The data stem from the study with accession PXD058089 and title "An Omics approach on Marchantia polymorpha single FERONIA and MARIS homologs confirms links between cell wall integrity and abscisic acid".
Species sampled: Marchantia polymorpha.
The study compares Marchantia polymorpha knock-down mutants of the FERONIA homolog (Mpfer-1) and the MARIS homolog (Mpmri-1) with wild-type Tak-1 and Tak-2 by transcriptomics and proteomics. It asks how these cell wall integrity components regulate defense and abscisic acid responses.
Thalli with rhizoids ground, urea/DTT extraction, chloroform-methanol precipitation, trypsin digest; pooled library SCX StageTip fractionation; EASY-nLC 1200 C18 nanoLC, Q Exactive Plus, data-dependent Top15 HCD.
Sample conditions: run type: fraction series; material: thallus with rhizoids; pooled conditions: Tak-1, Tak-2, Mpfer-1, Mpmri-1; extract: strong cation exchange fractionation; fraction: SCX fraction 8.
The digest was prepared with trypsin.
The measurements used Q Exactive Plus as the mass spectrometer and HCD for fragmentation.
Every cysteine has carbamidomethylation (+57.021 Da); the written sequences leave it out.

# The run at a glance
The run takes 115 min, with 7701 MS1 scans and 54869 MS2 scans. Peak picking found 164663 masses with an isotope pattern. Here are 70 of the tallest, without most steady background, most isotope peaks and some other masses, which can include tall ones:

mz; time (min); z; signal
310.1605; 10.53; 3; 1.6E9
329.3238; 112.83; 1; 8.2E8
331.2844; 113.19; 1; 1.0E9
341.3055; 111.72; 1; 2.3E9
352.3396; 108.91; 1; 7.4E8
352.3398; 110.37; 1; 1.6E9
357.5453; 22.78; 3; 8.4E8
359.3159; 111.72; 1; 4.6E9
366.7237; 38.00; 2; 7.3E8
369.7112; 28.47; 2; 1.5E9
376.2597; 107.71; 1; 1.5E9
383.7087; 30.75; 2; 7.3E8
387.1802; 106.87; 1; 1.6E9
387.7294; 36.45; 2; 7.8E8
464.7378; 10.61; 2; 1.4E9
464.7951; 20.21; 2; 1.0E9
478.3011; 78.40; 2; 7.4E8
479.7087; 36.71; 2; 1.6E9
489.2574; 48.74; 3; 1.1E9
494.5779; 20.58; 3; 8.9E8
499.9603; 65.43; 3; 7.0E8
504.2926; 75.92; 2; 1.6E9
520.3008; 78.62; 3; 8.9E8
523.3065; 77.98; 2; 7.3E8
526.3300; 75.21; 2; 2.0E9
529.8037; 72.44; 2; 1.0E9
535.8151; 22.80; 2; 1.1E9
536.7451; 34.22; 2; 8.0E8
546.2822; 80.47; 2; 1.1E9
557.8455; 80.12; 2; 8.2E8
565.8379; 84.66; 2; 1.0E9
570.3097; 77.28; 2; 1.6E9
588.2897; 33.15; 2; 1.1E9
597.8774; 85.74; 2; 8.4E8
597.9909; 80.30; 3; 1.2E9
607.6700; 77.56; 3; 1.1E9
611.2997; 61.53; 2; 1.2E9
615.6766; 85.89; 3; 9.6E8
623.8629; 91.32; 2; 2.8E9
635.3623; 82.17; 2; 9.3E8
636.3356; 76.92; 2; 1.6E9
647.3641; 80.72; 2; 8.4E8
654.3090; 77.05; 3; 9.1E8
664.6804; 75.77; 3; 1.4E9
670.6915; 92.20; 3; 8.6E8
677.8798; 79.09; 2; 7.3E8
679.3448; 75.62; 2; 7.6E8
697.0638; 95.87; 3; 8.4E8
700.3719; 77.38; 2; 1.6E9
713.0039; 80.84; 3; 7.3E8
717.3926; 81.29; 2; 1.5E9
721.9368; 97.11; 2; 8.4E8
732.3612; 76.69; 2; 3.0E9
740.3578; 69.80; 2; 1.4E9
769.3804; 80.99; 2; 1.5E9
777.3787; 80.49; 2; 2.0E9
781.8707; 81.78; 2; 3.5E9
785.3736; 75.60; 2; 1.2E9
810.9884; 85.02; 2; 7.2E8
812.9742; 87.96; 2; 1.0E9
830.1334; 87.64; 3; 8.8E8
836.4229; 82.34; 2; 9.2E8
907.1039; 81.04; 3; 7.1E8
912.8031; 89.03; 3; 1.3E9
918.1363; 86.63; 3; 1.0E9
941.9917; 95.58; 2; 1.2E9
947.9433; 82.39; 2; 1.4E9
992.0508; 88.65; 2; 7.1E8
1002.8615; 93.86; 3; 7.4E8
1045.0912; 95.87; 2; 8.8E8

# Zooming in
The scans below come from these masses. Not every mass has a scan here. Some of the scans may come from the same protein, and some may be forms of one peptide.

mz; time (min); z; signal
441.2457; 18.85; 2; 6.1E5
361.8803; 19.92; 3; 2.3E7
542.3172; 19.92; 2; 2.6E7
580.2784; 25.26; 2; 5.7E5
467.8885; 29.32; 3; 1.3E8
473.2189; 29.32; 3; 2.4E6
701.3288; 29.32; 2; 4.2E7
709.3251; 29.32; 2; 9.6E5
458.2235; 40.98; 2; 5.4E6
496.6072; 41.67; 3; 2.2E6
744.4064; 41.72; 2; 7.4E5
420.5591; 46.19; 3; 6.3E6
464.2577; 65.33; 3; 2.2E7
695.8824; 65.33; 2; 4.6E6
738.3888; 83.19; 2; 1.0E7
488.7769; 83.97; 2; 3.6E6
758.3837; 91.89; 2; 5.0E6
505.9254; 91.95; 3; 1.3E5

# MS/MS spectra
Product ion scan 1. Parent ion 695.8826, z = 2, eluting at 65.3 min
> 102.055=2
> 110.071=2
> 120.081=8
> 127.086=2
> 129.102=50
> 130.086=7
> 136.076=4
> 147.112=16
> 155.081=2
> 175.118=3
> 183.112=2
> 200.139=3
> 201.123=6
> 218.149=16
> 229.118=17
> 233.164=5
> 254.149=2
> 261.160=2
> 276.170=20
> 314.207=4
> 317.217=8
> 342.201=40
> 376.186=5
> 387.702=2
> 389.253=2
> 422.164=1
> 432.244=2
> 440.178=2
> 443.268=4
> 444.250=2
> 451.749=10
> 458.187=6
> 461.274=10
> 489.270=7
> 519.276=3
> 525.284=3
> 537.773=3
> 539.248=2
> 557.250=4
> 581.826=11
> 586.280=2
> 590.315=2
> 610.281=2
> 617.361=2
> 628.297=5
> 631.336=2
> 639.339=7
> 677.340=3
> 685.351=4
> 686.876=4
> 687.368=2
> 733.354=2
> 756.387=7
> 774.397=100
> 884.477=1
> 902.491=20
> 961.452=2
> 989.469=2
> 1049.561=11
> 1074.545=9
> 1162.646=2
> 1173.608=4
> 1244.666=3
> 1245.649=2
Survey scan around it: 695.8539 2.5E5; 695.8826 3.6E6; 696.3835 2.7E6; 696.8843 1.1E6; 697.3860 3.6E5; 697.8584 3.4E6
Call: LDLFKPSASDVAK - 99%
Ions assigned:
> 102.055=2 <?>
> 110.071=2 <?>
> 120.081=8 <F immonium>
> 127.086=2 <?>
> 129.102=50 <y(1)-H2O>
> 130.086=7 <y(1)-NH3>
> 136.076=4 <?>
> 147.112=16 <y(1)>
> 155.081=2 <?>
> 175.118=3 <?>
> 183.112=2 <?>
> 200.139=3 <y(2)-H2O>
> 201.123=6 <a(2)>
> 218.149=16 <y(2)>
> 229.118=17 <b(2)>
> 233.164=5 <int. LF-CO>
> 254.149=2 <?>
> 261.160=2 <int. LF>
> 276.170=20 <int. FK>
> 314.207=4 <a(3)>
> 317.217=8 <y(3)>
> 342.201=40 <b(3)>
> 376.186=5 <int. DLF>
> 387.702=2 <y(8)^2>
> 389.253=2 <int. LFK>
> 422.164=1 <?>
> 432.244=2 <y(4)>
> 440.178=2 <?>
> 443.268=4 <?>
> 444.250=2 <?>
> 451.749=10 <y(9)^2>
> 458.187=6 <int. PSASD>
> 461.274=10 <a(4)>
> 489.270=7 <b(4)>
> 519.276=3 <y(5)>
> 525.284=3 <y(10)^2>
> 537.773=3 <b(10)^2>
> 539.248=2 <?>
> 557.250=4 <?>
> 581.826=11 <y(11)^2>
> 586.280=2 <?>
> 590.315=2 <y(6)>
> 610.281=2 <?>
> 617.361=2 <b(5)>
> 628.297=5 <?>
> 631.336=2 <?>
> 639.339=7 <y(12)^2>
> 677.340=3 <y(7)>
> 685.351=4 <?>
> 686.876=4 <precursor-H2O^2>
> 687.368=2 <precursor-NH3^2>
> 733.354=2 <?>
> 756.387=7 <y(8)-H2O>
> 774.397=100 <y(8)>
> 884.477=1 <y(9)-H2O>
> 902.491=20 <y(9)>
> 961.452=2 <?>
> 989.469=2 <?>
> 1049.561=11 <y(10)>
> 1074.545=9 <b(10)>
> 1162.646=2 <y(11)>
> 1173.608=4 <b(11)>
> 1244.666=3 <?>
> 1245.649=2 <?>

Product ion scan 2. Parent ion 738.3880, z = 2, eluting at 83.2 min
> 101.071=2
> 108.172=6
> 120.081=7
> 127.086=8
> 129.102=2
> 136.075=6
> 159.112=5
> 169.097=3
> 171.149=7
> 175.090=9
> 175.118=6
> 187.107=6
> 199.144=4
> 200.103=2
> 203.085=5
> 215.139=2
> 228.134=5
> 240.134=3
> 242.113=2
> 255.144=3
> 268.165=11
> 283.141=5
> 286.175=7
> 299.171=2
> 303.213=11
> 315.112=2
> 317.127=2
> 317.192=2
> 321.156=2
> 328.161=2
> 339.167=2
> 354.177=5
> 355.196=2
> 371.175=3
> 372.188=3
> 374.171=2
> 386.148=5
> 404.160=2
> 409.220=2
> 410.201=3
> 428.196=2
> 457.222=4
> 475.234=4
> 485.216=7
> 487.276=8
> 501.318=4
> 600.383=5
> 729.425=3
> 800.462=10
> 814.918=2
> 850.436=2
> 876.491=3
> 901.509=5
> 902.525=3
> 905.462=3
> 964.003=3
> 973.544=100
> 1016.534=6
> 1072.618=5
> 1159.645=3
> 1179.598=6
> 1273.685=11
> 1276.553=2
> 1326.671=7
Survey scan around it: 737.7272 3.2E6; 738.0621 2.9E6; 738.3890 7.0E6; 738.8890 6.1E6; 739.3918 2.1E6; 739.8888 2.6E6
Call: AMGGSVPFEVALAAR - 99%
Ions assigned:
> 101.071=2 <?>
> 108.172=6 <?>
> 120.081=7 <F immonium>
> 127.086=8 <?>
> 129.102=2 <?>
> 136.075=6 <?>
> 159.112=5 <int. SV-CO>
> 169.097=3 <int. SV-H2O>
> 171.149=7 <?>
> 175.090=9 <a(2)>
> 175.118=6 <y(1)>
> 187.107=6 <int. SV>
> 199.144=4 <?>
> 200.103=2 <?>
> 203.085=5 <b(2)>
> 215.139=2 <?>
> 228.134=5 <?>
> 240.134=3 <?>
> 242.113=2 <?>
> 255.144=3 <?>
> 268.165=11 <?>
> 283.141=5 <?>
> 286.175=7 <?>
> 299.171=2 <?>
> 303.213=11 <?>
> 315.112=2 <?>
> 317.127=2 <b(4)>
> 317.192=2 <y(3)>
> 321.156=2 <?>
> 328.161=2 <?>
> 339.167=2 <?>
> 354.177=5 <?>
> 355.196=2 <?>
> 371.175=3 <?>
> 372.188=3 <?>
> 374.171=2 <int. PFE>
> 386.148=5 <b(5)-H2O>
> 404.160=2 <b(5)>
> 409.220=2 <?>
> 410.201=3 <?>
> 428.196=2 <?>
> 457.222=4 <?>
> 475.234=4 <?>
> 485.216=7 <b(6)-H2O>
> 487.276=8 <y(9)^2>
> 501.318=4 <y(5)>
> 600.383=5 <y(6)>
> 729.425=3 <y(7)>
> 800.462=10 <?>
> 814.918=2 <?>
> 850.436=2 <?>
> 876.491=3 <y(8)>
> 901.509=5 <?>
> 902.525=3 <?>
> 905.462=3 <?>
> 964.003=3 <?>
> 973.544=100 <y(9)>
> 1016.534=6 <?>
> 1072.618=5 <y(10)>
> 1159.645=3 <y(11)>
> 1179.598=6 <?>
> 1273.685=11 <y(13)>
> 1276.553=2 <?>
> 1326.671=7 <?>

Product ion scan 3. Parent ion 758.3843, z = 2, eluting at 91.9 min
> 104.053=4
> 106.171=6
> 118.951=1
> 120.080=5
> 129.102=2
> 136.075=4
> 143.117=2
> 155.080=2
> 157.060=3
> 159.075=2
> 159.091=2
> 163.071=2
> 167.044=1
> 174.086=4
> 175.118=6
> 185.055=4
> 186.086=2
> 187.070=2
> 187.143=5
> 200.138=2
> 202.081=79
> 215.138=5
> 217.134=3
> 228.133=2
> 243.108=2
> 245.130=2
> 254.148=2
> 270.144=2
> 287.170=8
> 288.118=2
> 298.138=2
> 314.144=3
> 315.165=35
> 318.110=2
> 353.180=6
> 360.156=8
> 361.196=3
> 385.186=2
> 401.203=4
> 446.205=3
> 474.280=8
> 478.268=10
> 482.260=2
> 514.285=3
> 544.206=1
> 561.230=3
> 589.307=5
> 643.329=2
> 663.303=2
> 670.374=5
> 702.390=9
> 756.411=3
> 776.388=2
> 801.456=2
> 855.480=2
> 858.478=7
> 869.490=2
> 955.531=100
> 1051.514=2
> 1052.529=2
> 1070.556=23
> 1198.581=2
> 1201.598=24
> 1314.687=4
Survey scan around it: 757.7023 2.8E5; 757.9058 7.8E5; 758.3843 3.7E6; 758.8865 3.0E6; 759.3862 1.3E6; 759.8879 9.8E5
Call: SNIMDPGVLDLWR - 99%
Ions assigned:
> 104.053=4 <M immonium>
> 106.171=6 <?>
> 118.951=1 <?>
> 120.080=5 <?>
> 129.102=2 <?>
> 136.075=4 <?>
> 143.117=2 <?>
> 155.080=2 <int. PG>
> 157.060=3 <?>
> 159.075=2 <?>
> 159.091=2 <W immonium>
> 163.071=2 <?>
> 167.044=1 <?>
> 174.086=4 <a(2)>
> 175.118=6 <y(1)>
> 185.055=4 <b(2)-NH3>
> 186.086=2 <?>
> 187.070=2 <?>
> 187.143=5 <?>
> 200.138=2 <int. NI-CO>
> 202.081=79 <b(2)>
> 215.138=5 <?>
> 217.134=3 <int. IM-CO>
> 228.133=2 <int. NI>
> 243.108=2 <?>
> 245.130=2 <int. IM>
> 254.148=2 <int. PGV>
> 270.144=2 <?>
> 287.170=8 <a(3)>
> 288.118=2 <?>
> 298.138=2 <b(3)-NH3>
> 314.144=3 <?>
> 315.165=35 <b(3)>
> 318.110=2 <?>
> 353.180=6 <?>
> 360.156=8 <int. IMD>
> 361.196=3 <y(2)>
> 385.186=2 <?>
> 401.203=4 <?>
> 446.205=3 <b(4)>
> 474.280=8 <y(3)>
> 478.268=10 <y(8)^2>
> 482.260=2 <int. PGVLD>
> 514.285=3 <?>
> 544.206=1 <b(5)-NH3>
> 561.230=3 <b(5)>
> 589.307=5 <y(4)>
> 643.329=2 <?>
> 663.303=2 <?>
> 670.374=5 <?>
> 702.390=9 <y(5)>
> 756.411=3 <?>
> 776.388=2 <?>
> 801.456=2 <y(6)>
> 855.480=2 <?>
> 858.478=7 <y(7)>
> 869.490=2 <?>
> 955.531=100 <y(8)>
> 1051.514=2 <?>
> 1052.529=2 <?>
> 1070.556=23 <y(9)>
> 1198.581=2 <?>
> 1201.598=24 <y(10)>
> 1314.687=4 <y(11)>

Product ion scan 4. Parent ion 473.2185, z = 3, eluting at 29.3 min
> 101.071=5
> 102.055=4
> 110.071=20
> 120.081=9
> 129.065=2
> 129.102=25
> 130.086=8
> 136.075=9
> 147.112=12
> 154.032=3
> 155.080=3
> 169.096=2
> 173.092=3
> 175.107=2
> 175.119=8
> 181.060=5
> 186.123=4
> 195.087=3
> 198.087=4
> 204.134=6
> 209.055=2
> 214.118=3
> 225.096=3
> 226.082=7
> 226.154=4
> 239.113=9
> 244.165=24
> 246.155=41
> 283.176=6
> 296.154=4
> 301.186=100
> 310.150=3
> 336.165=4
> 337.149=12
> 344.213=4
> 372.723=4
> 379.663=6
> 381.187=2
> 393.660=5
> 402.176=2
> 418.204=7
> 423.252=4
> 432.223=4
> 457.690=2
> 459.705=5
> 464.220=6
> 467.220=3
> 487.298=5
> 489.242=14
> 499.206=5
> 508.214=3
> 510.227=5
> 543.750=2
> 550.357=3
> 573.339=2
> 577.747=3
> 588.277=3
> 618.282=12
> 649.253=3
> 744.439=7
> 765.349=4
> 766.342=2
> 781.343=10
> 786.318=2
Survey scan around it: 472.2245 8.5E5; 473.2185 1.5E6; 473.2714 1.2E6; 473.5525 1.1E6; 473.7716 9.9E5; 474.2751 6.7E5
Call: QNGVTH(ox)FEAGDAR - 75%
Ions assigned:
> 101.071=5 <a(1)>
> 102.055=4 <E immonium>
> 110.071=20 <H immonium>
> 120.081=9 <F immonium>
> 129.065=2 <?>
> 129.102=25 <?>
> 130.086=8 <?>
> 136.075=9 <?>
> 147.112=12 <?>
> 154.032=3 <?>
> 155.080=3 <?>
> 169.096=2 <?>
> 173.092=3 <?>
> 175.107=2 <?>
> 175.119=8 <y(1)>
> 181.060=5 <?>
> 186.123=4 <?>
> 195.087=3 <?>
> 198.087=4 <?>
> 204.134=6 <?>
> 209.055=2 <?>
> 214.118=3 <?>
> 225.096=3 <b(2)-H2O>
> 226.082=7 <b(2)-NH3>
> 226.154=4 <?>
> 239.113=9 <?>
> 244.165=24 <?>
> 246.155=41 <y(2)>
> 283.176=6 <?>
> 296.154=4 <?>
> 301.186=100 <?>
> 310.150=3 <?>
> 336.165=4 <?>
> 337.149=12 <?>
> 344.213=4 <?>
> 372.723=4 <?>
> 379.663=6 <?>
> 381.187=2 <b(4)-H2O>
> 393.660=5 <?>
> 402.176=2 <int. TH(ox)F>
> 418.204=7 <y(4)>
> 423.252=4 <?>
> 432.223=4 <?>
> 457.690=2 <?>
> 459.705=5 <y(8)^2>
> 464.220=6 <?>
> 467.220=3 <precursor-H2O^3>
> 487.298=5 <?>
> 489.242=14 <y(5)>
> 499.206=5 <?>
> 508.214=3 <?>
> 510.227=5 <y(9)^2>
> 543.750=2 <?>
> 550.357=3 <?>
> 573.339=2 <?>
> 577.747=3 <b(11)-H2O^2>
> 588.277=3 <y(11)^2>
> 618.282=12 <y(6)>
> 649.253=3 <?>
> 744.439=7 <?>
> 765.349=4 <y(7)>
> 766.342=2 <?>
> 781.343=10 <?>
> 786.318=2 <?>

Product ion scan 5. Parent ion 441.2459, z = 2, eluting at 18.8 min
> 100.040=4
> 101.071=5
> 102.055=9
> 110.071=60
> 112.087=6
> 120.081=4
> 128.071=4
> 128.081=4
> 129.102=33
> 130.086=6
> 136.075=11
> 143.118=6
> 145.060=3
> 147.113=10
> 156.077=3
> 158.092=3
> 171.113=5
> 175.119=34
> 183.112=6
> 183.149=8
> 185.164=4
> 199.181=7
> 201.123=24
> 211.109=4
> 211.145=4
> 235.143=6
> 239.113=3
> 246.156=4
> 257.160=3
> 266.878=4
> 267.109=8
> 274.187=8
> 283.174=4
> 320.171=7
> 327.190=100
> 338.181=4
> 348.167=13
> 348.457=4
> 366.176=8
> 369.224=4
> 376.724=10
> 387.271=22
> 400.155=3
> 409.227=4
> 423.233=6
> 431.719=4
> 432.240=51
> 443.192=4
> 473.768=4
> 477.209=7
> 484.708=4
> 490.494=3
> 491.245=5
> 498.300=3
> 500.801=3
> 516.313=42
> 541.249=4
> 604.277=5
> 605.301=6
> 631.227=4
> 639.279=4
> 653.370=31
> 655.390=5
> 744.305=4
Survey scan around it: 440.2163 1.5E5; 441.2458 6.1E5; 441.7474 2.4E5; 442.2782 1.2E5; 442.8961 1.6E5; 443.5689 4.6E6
Call: EVHELVR - 95%
Ions assigned:
> 100.040=4 <?>
> 101.071=5 <?>
> 102.055=9 <a(1)>
> 110.071=60 <H immonium>
> 112.087=6 <R-NH3 immonium>
> 120.081=4 <?>
> 128.071=4 <?>
> 128.081=4 <?>
> 129.102=33 <?>
> 130.086=6 <?>
> 136.075=11 <?>
> 143.118=6 <?>
> 145.060=3 <?>
> 147.113=10 <?>
> 156.077=3 <?>
> 158.092=3 <y(1)-NH3>
> 171.113=5 <?>
> 175.119=34 <y(1)>
> 183.112=6 <?>
> 183.149=8 <?>
> 185.164=4 <?>
> 199.181=7 <?>
> 201.123=24 <a(2)>
> 211.109=4 <b(2)-H2O>
> 211.145=4 <?>
> 235.143=6 <?>
> 239.113=3 <int. HE-CO>
> 246.156=4 <?>
> 257.160=3 <y(2)-NH3>
> 266.878=4 <?>
> 267.109=8 <int. HE>
> 274.187=8 <y(2)>
> 283.174=4 <?>
> 320.171=7 <?>
> 327.190=100 <y(5)^2>
> 338.181=4 <a(3)>
> 348.167=13 <b(3)-H2O>
> 348.457=4 <?>
> 366.176=8 <b(3)>
> 369.224=4 <?>
> 376.724=10 <y(6)^2>
> 387.271=22 <y(3)>
> 400.155=3 <?>
> 409.227=4 <?>
> 423.233=6 <?>
> 431.719=4 <?>
> 432.240=51 <precursor-H2O^2>
> 443.192=4 <?>
> 473.768=4 <?>
> 477.209=7 <b(4)-H2O>
> 484.708=4 <?>
> 490.494=3 <?>
> 491.245=5 <?>
> 498.300=3 <y(4)-H2O>
> 500.801=3 <?>
> 516.313=42 <y(4)>
> 541.249=4 <?>
> 604.277=5 <?>
> 605.301=6 <?>
> 631.227=4 <?>
> 639.279=4 <?>
> 653.370=31 <y(5)>
> 655.390=5 <?>
> 744.305=4 <?>

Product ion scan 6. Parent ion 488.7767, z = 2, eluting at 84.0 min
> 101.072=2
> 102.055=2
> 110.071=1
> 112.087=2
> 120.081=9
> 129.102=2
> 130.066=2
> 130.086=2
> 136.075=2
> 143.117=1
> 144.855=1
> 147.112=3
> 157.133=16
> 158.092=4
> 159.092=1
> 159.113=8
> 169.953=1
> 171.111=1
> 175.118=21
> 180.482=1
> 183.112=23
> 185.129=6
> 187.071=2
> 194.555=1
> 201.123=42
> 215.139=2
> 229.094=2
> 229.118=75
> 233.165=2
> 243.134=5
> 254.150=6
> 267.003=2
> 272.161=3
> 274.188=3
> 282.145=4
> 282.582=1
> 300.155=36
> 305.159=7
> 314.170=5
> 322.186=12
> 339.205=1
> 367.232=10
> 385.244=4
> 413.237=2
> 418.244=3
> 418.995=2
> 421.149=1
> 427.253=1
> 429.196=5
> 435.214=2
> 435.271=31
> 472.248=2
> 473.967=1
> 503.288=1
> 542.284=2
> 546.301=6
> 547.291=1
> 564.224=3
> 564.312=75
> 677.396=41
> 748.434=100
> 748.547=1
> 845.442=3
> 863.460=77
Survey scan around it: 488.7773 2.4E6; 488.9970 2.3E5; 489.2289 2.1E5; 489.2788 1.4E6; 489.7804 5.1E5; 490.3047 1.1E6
Call: LDALEIFR - 99%
Ions assigned:
> 101.072=2 <?>
> 102.055=2 <E immonium>
> 110.071=1 <?>
> 112.087=2 <R-NH3 immonium>
> 120.081=9 <F immonium>
> 129.102=2 <?>
> 130.066=2 <?>
> 130.086=2 <?>
> 136.075=2 <?>
> 143.117=1 <?>
> 144.855=1 <?>
> 147.112=3 <?>
> 157.133=16 <int. AL-CO>
> 158.092=4 <y(1)-NH3>
> 159.092=1 <?>
> 159.113=8 <?>
> 169.953=1 <?>
> 171.111=1 <?>
> 175.118=21 <y(1)>
> 180.482=1 <?>
> 183.112=23 <?>
> 185.129=6 <int. AL>
> 187.071=2 <int. DA>
> 194.555=1 <?>
> 201.123=42 <a(2)>
> 215.139=2 <int. LE-CO>
> 229.094=2 <?>
> 229.118=75 <b(2)>
> 233.165=2 <?>
> 243.134=5 <int. LE>
> 254.150=6 <?>
> 267.003=2 <?>
> 272.161=3 <a(3)>
> 274.188=3 <?>
> 282.145=4 <b(3)-H2O>
> 282.582=1 <?>
> 300.155=36 <b(3)>
> 305.159=7 <y(2)-NH3>
> 314.170=5 <int. ALE>
> 322.186=12 <y(2)>
> 339.205=1 <y(5)^2>
> 367.232=10 <?>
> 385.244=4 <a(4)>
> 413.237=2 <b(4)>
> 418.244=3 <y(3)-NH3>
> 418.995=2 <?>
> 421.149=1 <?>
> 427.253=1 <int. ALEI>
> 429.196=5 <int. DALE>
> 435.214=2 <?>
> 435.271=31 <y(3)>
> 472.248=2 <?>
> 473.967=1 <?>
> 503.288=1 <int. LEIF>
> 542.284=2 <b(5)>
> 546.301=6 <y(4)-H2O>
> 547.291=1 <y(4)-NH3>
> 564.224=3 <?>
> 564.312=75 <y(4)>
> 677.396=41 <y(5)>
> 748.434=100 <y(6)>
> 748.547=1 <?>
> 845.442=3 <y(7)-H2O>
> 863.460=77 <y(7)>

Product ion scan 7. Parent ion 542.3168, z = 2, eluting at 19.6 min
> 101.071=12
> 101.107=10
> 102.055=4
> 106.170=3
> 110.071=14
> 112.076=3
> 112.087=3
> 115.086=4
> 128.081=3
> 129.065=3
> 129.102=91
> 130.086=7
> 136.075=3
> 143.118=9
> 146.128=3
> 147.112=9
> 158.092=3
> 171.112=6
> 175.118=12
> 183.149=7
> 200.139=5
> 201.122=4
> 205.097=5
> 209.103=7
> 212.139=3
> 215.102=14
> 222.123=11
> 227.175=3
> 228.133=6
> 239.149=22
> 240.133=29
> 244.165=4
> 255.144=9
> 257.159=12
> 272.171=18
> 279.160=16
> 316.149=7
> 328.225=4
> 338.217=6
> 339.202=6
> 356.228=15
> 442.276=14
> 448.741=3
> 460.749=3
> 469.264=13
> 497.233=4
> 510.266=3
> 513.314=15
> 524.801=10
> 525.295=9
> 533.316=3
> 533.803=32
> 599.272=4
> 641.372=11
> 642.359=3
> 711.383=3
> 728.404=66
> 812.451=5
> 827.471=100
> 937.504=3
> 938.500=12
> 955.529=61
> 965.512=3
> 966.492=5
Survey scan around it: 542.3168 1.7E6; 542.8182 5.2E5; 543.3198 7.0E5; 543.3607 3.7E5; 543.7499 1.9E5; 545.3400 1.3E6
Call: KQVSQAGLPR - 99%
Ions assigned:
> 101.071=12 <Q immonium>
> 101.107=10 <a(1)>
> 102.055=4 <?>
> 106.170=3 <?>
> 110.071=14 <?>
> 112.076=3 <?>
> 112.087=3 <R-NH3 immonium>
> 115.086=4 <?>
> 128.081=3 <?>
> 129.065=3 <int. AG>
> 129.102=91 <?>
> 130.086=7 <?>
> 136.075=3 <?>
> 143.118=9 <int. GL-CO>
> 146.128=3 <?>
> 147.112=9 <?>
> 158.092=3 <y(1)-NH3>
> 171.112=6 <int. GL>
> 175.118=12 <y(1)>
> 183.149=7 <?>
> 200.139=5 <int. QV-CO>
> 201.122=4 <?>
> 205.097=5 <?>
> 209.103=7 <?>
> 212.139=3 <?>
> 215.102=14 <?>
> 222.123=11 <?>
> 227.175=3 <?>
> 228.133=6 <int. QV>
> 239.149=22 <b(2)-H2O>
> 240.133=29 <b(2)-NH3>
> 244.165=4 <?>
> 255.144=9 <y(2)-NH3>
> 257.159=12 <b(2)>
> 272.171=18 <y(2)>
> 279.160=16 <?>
> 316.149=7 <?>
> 328.225=4 <?>
> 338.217=6 <b(3)-H2O>
> 339.202=6 <b(3)-NH3>
> 356.228=15 <b(3)>
> 442.276=14 <y(4)>
> 448.741=3 <?>
> 460.749=3 <?>
> 469.264=13 <y(9)-H2O^2>
> 497.233=4 <?>
> 510.266=3 <?>
> 513.314=15 <y(5)>
> 524.801=10 <?>
> 525.295=9 <?>
> 533.316=3 <precursor-H2O^2>
> 533.803=32 <precursor-NH3^2>
> 599.272=4 <?>
> 641.372=11 <y(6)>
> 642.359=3 <b(6)>
> 711.383=3 <y(7)-NH3>
> 728.404=66 <y(7)>
> 812.451=5 <?>
> 827.471=100 <y(8)>
> 937.504=3 <?>
> 938.500=12 <y(9)-NH3>
> 955.529=61 <y(9)>
> 965.512=3 <?>
> 966.492=5 <?>

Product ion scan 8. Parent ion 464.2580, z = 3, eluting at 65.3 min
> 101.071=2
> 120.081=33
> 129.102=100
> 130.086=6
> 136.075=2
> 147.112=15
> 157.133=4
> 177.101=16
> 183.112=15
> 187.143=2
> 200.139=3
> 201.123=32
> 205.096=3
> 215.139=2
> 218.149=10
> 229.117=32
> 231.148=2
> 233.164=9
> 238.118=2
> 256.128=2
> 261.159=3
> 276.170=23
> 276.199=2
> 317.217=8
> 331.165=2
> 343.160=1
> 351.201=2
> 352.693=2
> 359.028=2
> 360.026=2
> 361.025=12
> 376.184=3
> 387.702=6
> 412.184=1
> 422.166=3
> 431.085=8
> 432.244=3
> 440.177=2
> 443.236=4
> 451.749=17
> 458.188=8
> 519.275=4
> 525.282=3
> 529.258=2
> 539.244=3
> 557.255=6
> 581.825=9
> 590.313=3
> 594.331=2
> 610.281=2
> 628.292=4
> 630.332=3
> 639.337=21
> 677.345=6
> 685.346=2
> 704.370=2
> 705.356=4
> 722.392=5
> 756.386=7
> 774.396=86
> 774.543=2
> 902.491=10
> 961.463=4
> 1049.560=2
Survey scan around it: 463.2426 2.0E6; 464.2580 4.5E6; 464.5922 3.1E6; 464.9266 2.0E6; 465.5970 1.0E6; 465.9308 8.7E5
The same neutral mass as scan 1, in a different charge state and at about the same time. Shared peaks include that scan's y(8), y(8)^2, y(9), y(9)^2, y(10), y(10)^2, y(11)^2 and y(12)^2.
Call: LDLFKPSASDVAK - 99%
Ions assigned:
> 101.071=2 <?>
> 120.081=33 <F immonium>
> 129.102=100 <y(1)-H2O>
> 130.086=6 <y(1)-NH3>
> 136.075=2 <?>
> 147.112=15 <y(1)>
> 157.133=4 <?>
> 177.101=16 <?>
> 183.112=15 <?>
> 187.143=2 <?>
> 200.139=3 <y(2)-H2O>
> 201.123=32 <a(2)>
> 205.096=3 <?>
> 215.139=2 <?>
> 218.149=10 <y(2)>
> 229.117=32 <b(2)>
> 231.148=2 <?>
> 233.164=9 <int. LF-CO>
> 238.118=2 <int. PSA-H2O>
> 256.128=2 <int. PSA>
> 261.159=3 <int. LF>
> 276.170=23 <int. FK>
> 276.199=2 <?>
> 317.217=8 <y(3)>
> 331.165=2 <?>
> 343.160=1 <int. PSAS>
> 351.201=2 <?>
> 352.693=2 <?>
> 359.028=2 <?>
> 360.026=2 <?>
> 361.025=12 <?>
> 376.184=3 <int. DLF>
> 387.702=6 <y(8)^2>
> 412.184=1 <?>
> 422.166=3 <?>
> 431.085=8 <?>
> 432.244=3 <y(4)>
> 440.177=2 <?>
> 443.236=4 <y(9)-NH3^2>
> 451.749=17 <y(9)^2>
> 458.188=8 <int. PSASD>
> 519.275=4 <y(5)>
> 525.282=3 <y(10)^2>
> 529.258=2 <b(10)-NH3^2>
> 539.244=3 <?>
> 557.255=6 <int. PSASDV>
> 581.825=9 <y(11)^2>
> 590.313=3 <y(6)>
> 594.331=2 <?>
> 610.281=2 <?>
> 628.292=4 <?>
> 630.332=3 <y(12)-H2O^2>
> 639.337=21 <y(12)^2>
> 677.345=6 <y(7)>
> 685.346=2 <?>
> 704.370=2 <?>
> 705.356=4 <?>
> 722.392=5 <?>
> 756.386=7 <y(8)-H2O>
> 774.396=86 <y(8)>
> 774.543=2 <?>
> 902.491=10 <y(9)>
> 961.463=4 <?>
> 1049.560=2 <y(10)>

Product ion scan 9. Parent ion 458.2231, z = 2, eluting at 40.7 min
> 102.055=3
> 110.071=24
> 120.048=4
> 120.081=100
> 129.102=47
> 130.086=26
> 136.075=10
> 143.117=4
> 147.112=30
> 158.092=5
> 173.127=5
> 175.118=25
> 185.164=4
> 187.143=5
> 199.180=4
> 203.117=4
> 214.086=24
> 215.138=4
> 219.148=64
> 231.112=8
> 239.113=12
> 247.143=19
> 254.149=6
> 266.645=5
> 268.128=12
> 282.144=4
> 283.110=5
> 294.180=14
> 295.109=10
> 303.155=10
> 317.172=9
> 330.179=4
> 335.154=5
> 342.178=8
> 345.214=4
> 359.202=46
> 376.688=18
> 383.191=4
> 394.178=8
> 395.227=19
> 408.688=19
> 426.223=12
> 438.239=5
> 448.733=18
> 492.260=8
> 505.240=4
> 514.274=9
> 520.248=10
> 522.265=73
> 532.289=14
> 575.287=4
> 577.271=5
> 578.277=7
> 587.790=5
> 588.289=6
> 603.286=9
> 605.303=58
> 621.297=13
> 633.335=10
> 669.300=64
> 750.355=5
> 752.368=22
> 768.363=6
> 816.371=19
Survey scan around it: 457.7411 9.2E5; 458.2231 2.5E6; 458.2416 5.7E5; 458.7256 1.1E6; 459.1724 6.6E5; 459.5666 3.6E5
Call: VFM(ox)YPSR - 99%
Ions assigned:
> 102.055=3 <?>
> 110.071=24 <?>
> 120.048=4 <?>
> 120.081=100 <F immonium>
> 129.102=47 <?>
> 130.086=26 <?>
> 136.075=10 <Y immonium>
> 143.117=4 <?>
> 147.112=30 <?>
> 158.092=5 <y(1)-NH3>
> 173.127=5 <?>
> 175.118=25 <y(1)>
> 185.164=4 <?>
> 187.143=5 <?>
> 199.180=4 <?>
> 203.117=4 <?>
> 214.086=24 <?>
> 215.138=4 <?>
> 219.148=64 <a(2)>
> 231.112=8 <?>
> 239.113=12 <?>
> 247.143=19 <b(2)>
> 254.149=6 <?>
> 266.645=5 <?>
> 268.128=12 <?>
> 282.144=4 <?>
> 283.110=5 <?>
> 294.180=14 <?>
> 295.109=10 <int. FM(ox)>
> 303.155=10 <y(5)-CH4SO^2>
> 317.172=9 <?>
> 330.179=4 <b(3)-CH4SO>
> 335.154=5 <y(5)^2>
> 342.178=8 <y(3)-NH3>
> 345.214=4 <?>
> 359.202=46 <y(3)>
> 376.688=18 <y(6)-CH4SO^2>
> 383.191=4 <?>
> 394.178=8 <b(3)>
> 395.227=19 <?>
> 408.688=19 <y(6)^2>
> 426.223=12 <precursor-CH4SO^2>
> 438.239=5 <?>
> 448.733=18 <?>
> 492.260=8 <?>
> 505.240=4 <y(4)-NH3>
> 514.274=9 <?>
> 520.248=10 <?>
> 522.265=73 <y(4)>
> 532.289=14 <?>
> 575.287=4 <?>
> 577.271=5 <?>
> 578.277=7 <?>
> 587.790=5 <?>
> 588.289=6 <?>
> 603.286=9 <?>
> 605.303=58 <y(5)-CH4SO>
> 621.297=13 <?>
> 633.335=10 <?>
> 669.300=64 <y(5)>
> 750.355=5 <?>
> 752.368=22 <y(6)-CH4SO>
> 768.363=6 <?>
> 816.371=19 <y(6)>

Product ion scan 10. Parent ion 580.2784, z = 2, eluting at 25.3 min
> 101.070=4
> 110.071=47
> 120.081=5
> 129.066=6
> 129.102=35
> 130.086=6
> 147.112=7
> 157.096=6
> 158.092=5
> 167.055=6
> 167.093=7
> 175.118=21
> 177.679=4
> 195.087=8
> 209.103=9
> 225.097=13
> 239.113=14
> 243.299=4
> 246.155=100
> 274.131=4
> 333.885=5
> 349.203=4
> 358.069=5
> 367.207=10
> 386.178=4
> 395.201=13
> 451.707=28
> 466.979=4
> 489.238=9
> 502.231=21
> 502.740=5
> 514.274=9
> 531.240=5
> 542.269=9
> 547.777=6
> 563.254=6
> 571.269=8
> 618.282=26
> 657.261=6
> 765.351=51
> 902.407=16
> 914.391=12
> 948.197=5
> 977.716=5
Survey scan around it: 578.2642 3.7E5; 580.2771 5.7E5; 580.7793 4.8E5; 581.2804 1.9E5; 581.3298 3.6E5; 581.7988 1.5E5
Call: GVTHFEAGDAR - 99%
Ions assigned:
> 101.070=4 <int. AG-CO>
> 110.071=47 <H immonium>
> 120.081=5 <F immonium>
> 129.066=6 <int. AG>
> 129.102=35 <a(2)>
> 130.086=6 <?>
> 147.112=7 <?>
> 157.096=6 <b(2)>
> 158.092=5 <y(1)-NH3>
> 167.055=6 <?>
> 167.093=7 <?>
> 175.118=21 <y(1)>
> 177.679=4 <?>
> 195.087=8 <?>
> 209.103=9 <?>
> 225.097=13 <?>
> 239.113=14 <int. TH>
> 243.299=4 <?>
> 246.155=100 <y(2)>
> 274.131=4 <?>
> 333.885=5 <?>
> 349.203=4 <?>
> 358.069=5 <?>
> 367.207=10 <a(4)>
> 386.178=4 <int. THF>
> 395.201=13 <b(4)>
> 451.707=28 <y(8)^2>
> 466.979=4 <?>
> 489.238=9 <y(5)>
> 502.231=21 <y(9)^2>
> 502.740=5 <?>
> 514.274=9 <a(5)>
> 531.240=5 <?>
> 542.269=9 <b(5)>
> 547.777=6 <?>
> 563.254=6 <?>
> 571.269=8 <precursor-H2O^2>
> 618.282=26 <y(6)>
> 657.261=6 <?>
> 765.351=51 <y(7)>
> 902.407=16 <y(8)>
> 914.391=12 <b(9)>
> 948.197=5 <?>
> 977.716=5 <?>

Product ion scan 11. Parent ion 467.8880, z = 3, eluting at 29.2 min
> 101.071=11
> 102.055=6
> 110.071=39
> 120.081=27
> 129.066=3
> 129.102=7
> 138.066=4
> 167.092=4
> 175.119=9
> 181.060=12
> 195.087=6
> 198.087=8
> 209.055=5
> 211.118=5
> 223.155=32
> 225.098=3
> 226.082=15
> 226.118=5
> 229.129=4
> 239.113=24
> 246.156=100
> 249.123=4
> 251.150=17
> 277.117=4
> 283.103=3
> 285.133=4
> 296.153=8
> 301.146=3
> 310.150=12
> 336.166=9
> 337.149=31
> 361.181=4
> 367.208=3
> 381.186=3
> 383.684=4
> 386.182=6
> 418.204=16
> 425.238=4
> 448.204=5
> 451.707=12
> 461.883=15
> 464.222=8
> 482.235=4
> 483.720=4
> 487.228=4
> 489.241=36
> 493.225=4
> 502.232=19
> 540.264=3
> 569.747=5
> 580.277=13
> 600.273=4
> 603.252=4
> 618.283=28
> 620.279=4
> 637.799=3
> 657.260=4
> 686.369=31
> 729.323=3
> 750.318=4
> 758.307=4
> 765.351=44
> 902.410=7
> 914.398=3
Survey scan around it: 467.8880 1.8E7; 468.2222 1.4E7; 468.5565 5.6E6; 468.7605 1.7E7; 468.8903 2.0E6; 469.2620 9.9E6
Against scan 10, this peptide measures about 242.10 Da heavier. Shared peaks include that scan's y(1), y(2), y(5), y(6), y(7), y(8), y(8)^2 and y(9)^2.
Call: QNGVTHFEAGDAR - 99%
Ions assigned:
> 101.071=11 <a(1)>
> 102.055=6 <E immonium>
> 110.071=39 <H immonium>
> 120.081=27 <F immonium>
> 129.066=3 <int. AG>
> 129.102=7 <?>
> 138.066=4 <?>
> 167.092=4 <?>
> 175.119=9 <y(1)>
> 181.060=12 <?>
> 195.087=6 <?>
> 198.087=8 <?>
> 209.055=5 <?>
> 211.118=5 <int. TH-CO>
> 223.155=32 <?>
> 225.098=3 <b(2)-H2O>
> 226.082=15 <b(2)-NH3>
> 226.118=5 <?>
> 229.129=4 <y(2)-NH3>
> 239.113=24 <int. TH>
> 246.156=100 <y(2)>
> 249.123=4 <int. FE-CO>
> 251.150=17 <?>
> 277.117=4 <int. FE>
> 283.103=3 <b(3)-NH3>
> 285.133=4 <int. HF>
> 296.153=8 <?>
> 301.146=3 <?>
> 310.150=12 <b(6)-H2O^2>
> 336.166=9 <?>
> 337.149=31 <?>
> 361.181=4 <y(3)>
> 367.208=3 <?>
> 381.186=3 <b(4)-H2O>
> 383.684=4 <b(7)-H2O^2>
> 386.182=6 <int. THF>
> 418.204=16 <y(4)>
> 425.238=4 <?>
> 448.204=5 <b(8)-H2O^2>
> 451.707=12 <y(8)^2>
> 461.883=15 <precursor-H2O^3>
> 464.222=8 <?>
> 482.235=4 <b(5)-H2O>
> 483.720=4 <b(9)-H2O^2>
> 487.228=4 <?>
> 489.241=36 <y(5)>
> 493.225=4 <y(9)-H2O^2>
> 502.232=19 <y(9)^2>
> 540.264=3 <?>
> 569.747=5 <b(11)-H2O^2>
> 580.277=13 <y(11)^2>
> 600.273=4 <y(6)-H2O>
> 603.252=4 <?>
> 618.283=28 <y(6)>
> 620.279=4 <b(6)-NH3>
> 637.799=3 <?>
> 657.260=4 <?>
> 686.369=31 <?>
> 729.323=3 <?>
> 750.318=4 <?>
> 758.307=4 <?>
> 765.351=44 <y(7)>
> 902.410=7 <y(8)>
> 914.398=3 <?>

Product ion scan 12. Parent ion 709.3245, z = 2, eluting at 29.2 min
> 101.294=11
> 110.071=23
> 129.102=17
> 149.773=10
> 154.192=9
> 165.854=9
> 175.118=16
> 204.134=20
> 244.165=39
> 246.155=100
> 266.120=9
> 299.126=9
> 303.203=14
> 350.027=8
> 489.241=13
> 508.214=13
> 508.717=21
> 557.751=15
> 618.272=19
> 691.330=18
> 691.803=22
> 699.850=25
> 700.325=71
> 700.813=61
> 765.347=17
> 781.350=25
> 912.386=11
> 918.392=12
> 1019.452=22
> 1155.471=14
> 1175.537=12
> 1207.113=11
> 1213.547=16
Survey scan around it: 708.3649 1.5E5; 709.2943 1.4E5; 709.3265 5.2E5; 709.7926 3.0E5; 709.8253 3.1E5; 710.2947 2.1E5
Relative to scan 11, the neutral mass is about 15.99 Da heavier. Recurring here: that scan's y(1), y(2), y(5) and y(7). Shifted by that mass: scan 11's y(8) to 918.39.
Call: QNGVTH(ox)FEAGDAR - 75%
Ions assigned:
> 101.294=11 <?>
> 110.071=23 <H immonium>
> 129.102=17 <?>
> 149.773=10 <?>
> 154.192=9 <?>
> 165.854=9 <?>
> 175.118=16 <y(1)>
> 204.134=20 <?>
> 244.165=39 <?>
> 246.155=100 <y(2)>
> 266.120=9 <?>
> 299.126=9 <?>
> 303.203=14 <?>
> 350.027=8 <?>
> 489.241=13 <y(5)>
> 508.214=13 <?>
> 508.717=21 <?>
> 557.751=15 <?>
> 618.272=19 <?>
> 691.330=18 <?>
> 691.803=22 <?>
> 699.850=25 <?>
> 700.325=71 <precursor-H2O^2>
> 700.813=61 <precursor-NH3^2>
> 765.347=17 <y(7)>
> 781.350=25 <?>
> 912.386=11 <b(8)-NH3>
> 918.392=12 <y(8)>
> 1019.452=22 <y(9)>
> 1155.471=14 <b(11)-NH3>
> 1175.537=12 <y(11)>
> 1207.113=11 <?>
> 1213.547=16 <?>

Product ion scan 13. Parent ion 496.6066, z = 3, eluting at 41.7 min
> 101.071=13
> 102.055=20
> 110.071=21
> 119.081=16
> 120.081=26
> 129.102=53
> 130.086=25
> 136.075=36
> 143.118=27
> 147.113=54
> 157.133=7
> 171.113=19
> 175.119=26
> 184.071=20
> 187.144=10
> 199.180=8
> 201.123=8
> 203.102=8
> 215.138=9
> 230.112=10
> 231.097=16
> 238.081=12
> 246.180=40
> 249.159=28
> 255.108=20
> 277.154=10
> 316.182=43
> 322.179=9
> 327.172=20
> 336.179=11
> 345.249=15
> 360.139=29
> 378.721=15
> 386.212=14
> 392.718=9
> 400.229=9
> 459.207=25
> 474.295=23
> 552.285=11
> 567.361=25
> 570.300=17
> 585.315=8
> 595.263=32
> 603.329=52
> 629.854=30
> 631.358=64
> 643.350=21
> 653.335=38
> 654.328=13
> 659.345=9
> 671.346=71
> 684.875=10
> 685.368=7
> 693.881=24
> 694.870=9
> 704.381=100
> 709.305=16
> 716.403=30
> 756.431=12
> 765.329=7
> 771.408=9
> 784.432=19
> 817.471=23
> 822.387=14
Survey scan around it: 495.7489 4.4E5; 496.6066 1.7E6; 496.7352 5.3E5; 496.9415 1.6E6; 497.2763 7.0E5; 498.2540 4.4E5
Call: TQRPSTLTEEVVK - 99%
Ions assigned:
> 101.071=13 <Q immonium>
> 102.055=20 <E immonium>
> 110.071=21 <?>
> 119.081=16 <?>
> 120.081=26 <?>
> 129.102=53 <y(1)-H2O>
> 130.086=25 <y(1)-NH3>
> 136.075=36 <?>
> 143.118=27 <?>
> 147.113=54 <y(1)>
> 157.133=7 <?>
> 171.113=19 <?>
> 175.119=26 <?>
> 184.071=20 <?>
> 187.144=10 <int. TL-CO>
> 199.180=8 <?>
> 201.123=8 <?>
> 203.102=8 <int. TE-CO>
> 215.138=9 <int. TL>
> 230.112=10 <b(2)>
> 231.097=16 <int. TE>
> 238.081=12 <?>
> 246.180=40 <y(2)>
> 249.159=28 <?>
> 255.108=20 <?>
> 277.154=10 <?>
> 316.182=43 <?>
> 322.179=9 <?>
> 327.172=20 <b(6)-H2O^2>
> 336.179=11 <b(6)^2>
> 345.249=15 <y(3)>
> 360.139=29 <int. TEE>
> 378.721=15 <?>
> 386.212=14 <b(3)>
> 392.718=9 <b(7)^2>
> 400.229=9 <y(7)-H2O^2>
> 459.207=25 <int. TEEV>
> 474.295=23 <y(4)>
> 552.285=11 <b(5)-H2O>
> 567.361=25 <?>
> 570.300=17 <b(5)>
> 585.315=8 <y(5)-H2O>
> 595.263=32 <?>
> 603.329=52 <y(5)>
> 629.854=30 <y(11)^2>
> 631.358=64 <?>
> 643.350=21 <a(6)>
> 653.335=38 <b(6)-H2O>
> 654.328=13 <b(6)-NH3>
> 659.345=9 <?>
> 671.346=71 <b(6)>
> 684.875=10 <y(12)-H2O^2>
> 685.368=7 <y(12)-NH3^2>
> 693.881=24 <y(12)^2>
> 694.870=9 <?>
> 704.381=100 <y(6)>
> 709.305=16 <?>
> 716.403=30 <?>
> 756.431=12 <a(7)>
> 765.329=7 <?>
> 771.408=9 <?>
> 784.432=19 <b(7)>
> 817.471=23 <y(7)>
> 822.387=14 <?>

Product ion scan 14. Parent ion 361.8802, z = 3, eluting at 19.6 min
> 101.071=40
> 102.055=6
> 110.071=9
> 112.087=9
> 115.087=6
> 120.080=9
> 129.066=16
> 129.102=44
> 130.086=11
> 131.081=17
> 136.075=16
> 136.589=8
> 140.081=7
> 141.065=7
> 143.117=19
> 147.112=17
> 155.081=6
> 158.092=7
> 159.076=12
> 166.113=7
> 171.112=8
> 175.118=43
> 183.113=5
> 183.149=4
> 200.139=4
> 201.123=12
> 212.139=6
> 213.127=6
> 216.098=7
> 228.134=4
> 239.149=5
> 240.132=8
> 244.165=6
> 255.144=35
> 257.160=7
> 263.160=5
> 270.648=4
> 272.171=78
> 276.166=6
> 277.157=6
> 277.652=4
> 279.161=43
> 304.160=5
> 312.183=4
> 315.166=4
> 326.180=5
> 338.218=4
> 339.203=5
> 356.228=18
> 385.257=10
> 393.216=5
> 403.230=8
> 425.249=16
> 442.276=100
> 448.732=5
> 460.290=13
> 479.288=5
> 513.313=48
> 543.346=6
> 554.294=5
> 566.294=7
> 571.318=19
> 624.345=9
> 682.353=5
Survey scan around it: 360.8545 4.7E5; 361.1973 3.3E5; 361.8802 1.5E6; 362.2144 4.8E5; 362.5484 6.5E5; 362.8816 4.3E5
The same neutral mass as scan 7, at another charge and at about the same time. Shared peaks include scan 7's b(2), b(3), y(1), y(2), y(4) and y(5).
Call: KQVSQAGLPR - 99%
Ions assigned:
> 101.071=40 <Q immonium>
> 102.055=6 <?>
> 110.071=9 <?>
> 112.087=9 <R-NH3 immonium>
> 115.087=6 <?>
> 120.080=9 <b(2)-H2O^2>
> 129.066=16 <int. AG>
> 129.102=44 <?>
> 130.086=11 <?>
> 131.081=17 <?>
> 136.075=16 <?>
> 136.589=8 <y(2)^2>
> 140.081=7 <?>
> 141.065=7 <?>
> 143.117=19 <int. GL-CO>
> 147.112=17 <?>
> 155.081=6 <?>
> 158.092=7 <y(1)-NH3>
> 159.076=12 <?>
> 166.113=7 <?>
> 171.112=8 <int. GL>
> 175.118=43 <y(1)>
> 183.113=5 <?>
> 183.149=4 <?>
> 200.139=4 <int. QV-CO>
> 201.123=12 <?>
> 212.139=6 <?>
> 213.127=6 <b(4)-H2O^2>
> 216.098=7 <int. SQ>
> 228.134=4 <int. QV>
> 239.149=5 <b(2)-H2O>
> 240.132=8 <b(2)-NH3>
> 244.165=6 <?>
> 255.144=35 <y(2)-NH3>
> 257.160=7 <b(2)>
> 263.160=5 <?>
> 270.648=4 <?>
> 272.171=78 <y(2)>
> 276.166=6 <?>
> 277.157=6 <b(5)-H2O^2>
> 277.652=4 <b(5)-NH3^2>
> 279.161=43 <?>
> 304.160=5 <?>
> 312.183=4 <?>
> 315.166=4 <int. QVS>
> 326.180=5 <?>
> 338.218=4 <b(3)-H2O>
> 339.203=5 <b(3)-NH3>
> 356.228=18 <b(3)>
> 385.257=10 <y(3)>
> 393.216=5 <?>
> 403.230=8 <?>
> 425.249=16 <b(4)-H2O>
> 442.276=100 <y(4)>
> 448.732=5 <?>
> 460.290=13 <?>
> 479.288=5 <?>
> 513.313=48 <y(5)>
> 543.346=6 <?>
> 554.294=5 <b(5)-NH3>
> 566.294=7 <?>
> 571.318=19 <b(5)>
> 624.345=9 <b(6)-H2O>
> 682.353=5 <b(7)-NH3>

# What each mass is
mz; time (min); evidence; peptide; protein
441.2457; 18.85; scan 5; EVHELVR; DEAD-box RNA helicase (A0AAF6BC97)
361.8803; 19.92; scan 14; KQVSQAGLPR; Photosystem I reaction center subunit V, chloroplastic (A0A176VEM1)
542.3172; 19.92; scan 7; KQVSQAGLPR; Photosystem I reaction center subunit V, chloroplastic (A0A176VEM1)
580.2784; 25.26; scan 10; GVTHFEAGDAR; Photosystem I reaction center subunit V, chloroplastic (A0A176VEM1)
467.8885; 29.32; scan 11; QNGVTHFEAGDAR; Photosystem I reaction center subunit V, chloroplastic (A0A176VEM1)
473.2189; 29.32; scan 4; QNGVTH(ox)FEAGDAR (uncertain); Photosystem I reaction center subunit V, chloroplastic (A0A176VEM1), if the peptide is right
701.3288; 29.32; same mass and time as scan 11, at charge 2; QNGVTHFEAGDAR; Photosystem I reaction center subunit V, chloroplastic (A0A176VEM1)
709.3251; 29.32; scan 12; QNGVTH(ox)FEAGDAR (uncertain); Photosystem I reaction center subunit V, chloroplastic (A0A176VEM1), if the peptide is right
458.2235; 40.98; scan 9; VFM(ox)YPSR; Uncharacterized protein (A0AAF6AP08)
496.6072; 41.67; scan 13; TQRPSTLTEEVVK; DEAD-box RNA helicase (A0AAF6BC97)
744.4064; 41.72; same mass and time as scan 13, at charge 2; TQRPSTLTEEVVK; DEAD-box RNA helicase (A0AAF6BC97)
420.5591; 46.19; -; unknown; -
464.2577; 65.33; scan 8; LDLFKPSASDVAK; phosphoserine phosphatase (A0A176VWF6)
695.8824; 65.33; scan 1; LDLFKPSASDVAK; phosphoserine phosphatase (A0A176VWF6)
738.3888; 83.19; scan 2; AMGGSVPFEVALAAR; phosphoserine phosphatase (A0A176VWF6)
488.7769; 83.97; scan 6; LDALEIFR; DEAD-box RNA helicase (A0AAF6BC97)
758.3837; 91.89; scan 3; SNIMDPGVLDLWR; phosphoserine phosphatase (A0A176VWF6)
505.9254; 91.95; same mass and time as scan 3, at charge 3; SNIMDPGVLDLWR; phosphoserine phosphatase (A0A176VWF6)

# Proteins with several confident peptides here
- Scans 1, 2, 3 and 8: 3 peptides of phosphoserine phosphatase (AXG93_3217s1560, A0A176VWF6). These scans cover residues 83-95 and 134-161 of its 311 residues.
- Scans 5, 6 and 13: 3 peptides of DEAD-box RNA helicase (Mp_4g21330, A0AAF6BC97). These scans cover residues 354-360, 399-411 and 473-480 of its 804 residues.
- Scans 7, 10, 11 and 14: 3 peptides of Photosystem I reaction center subunit V, chloroplastic (AXG93_698s1270, A0A176VEM1). These scans cover residues 146-168 of its 215 residues. Scans 4 and 12 may belong here too.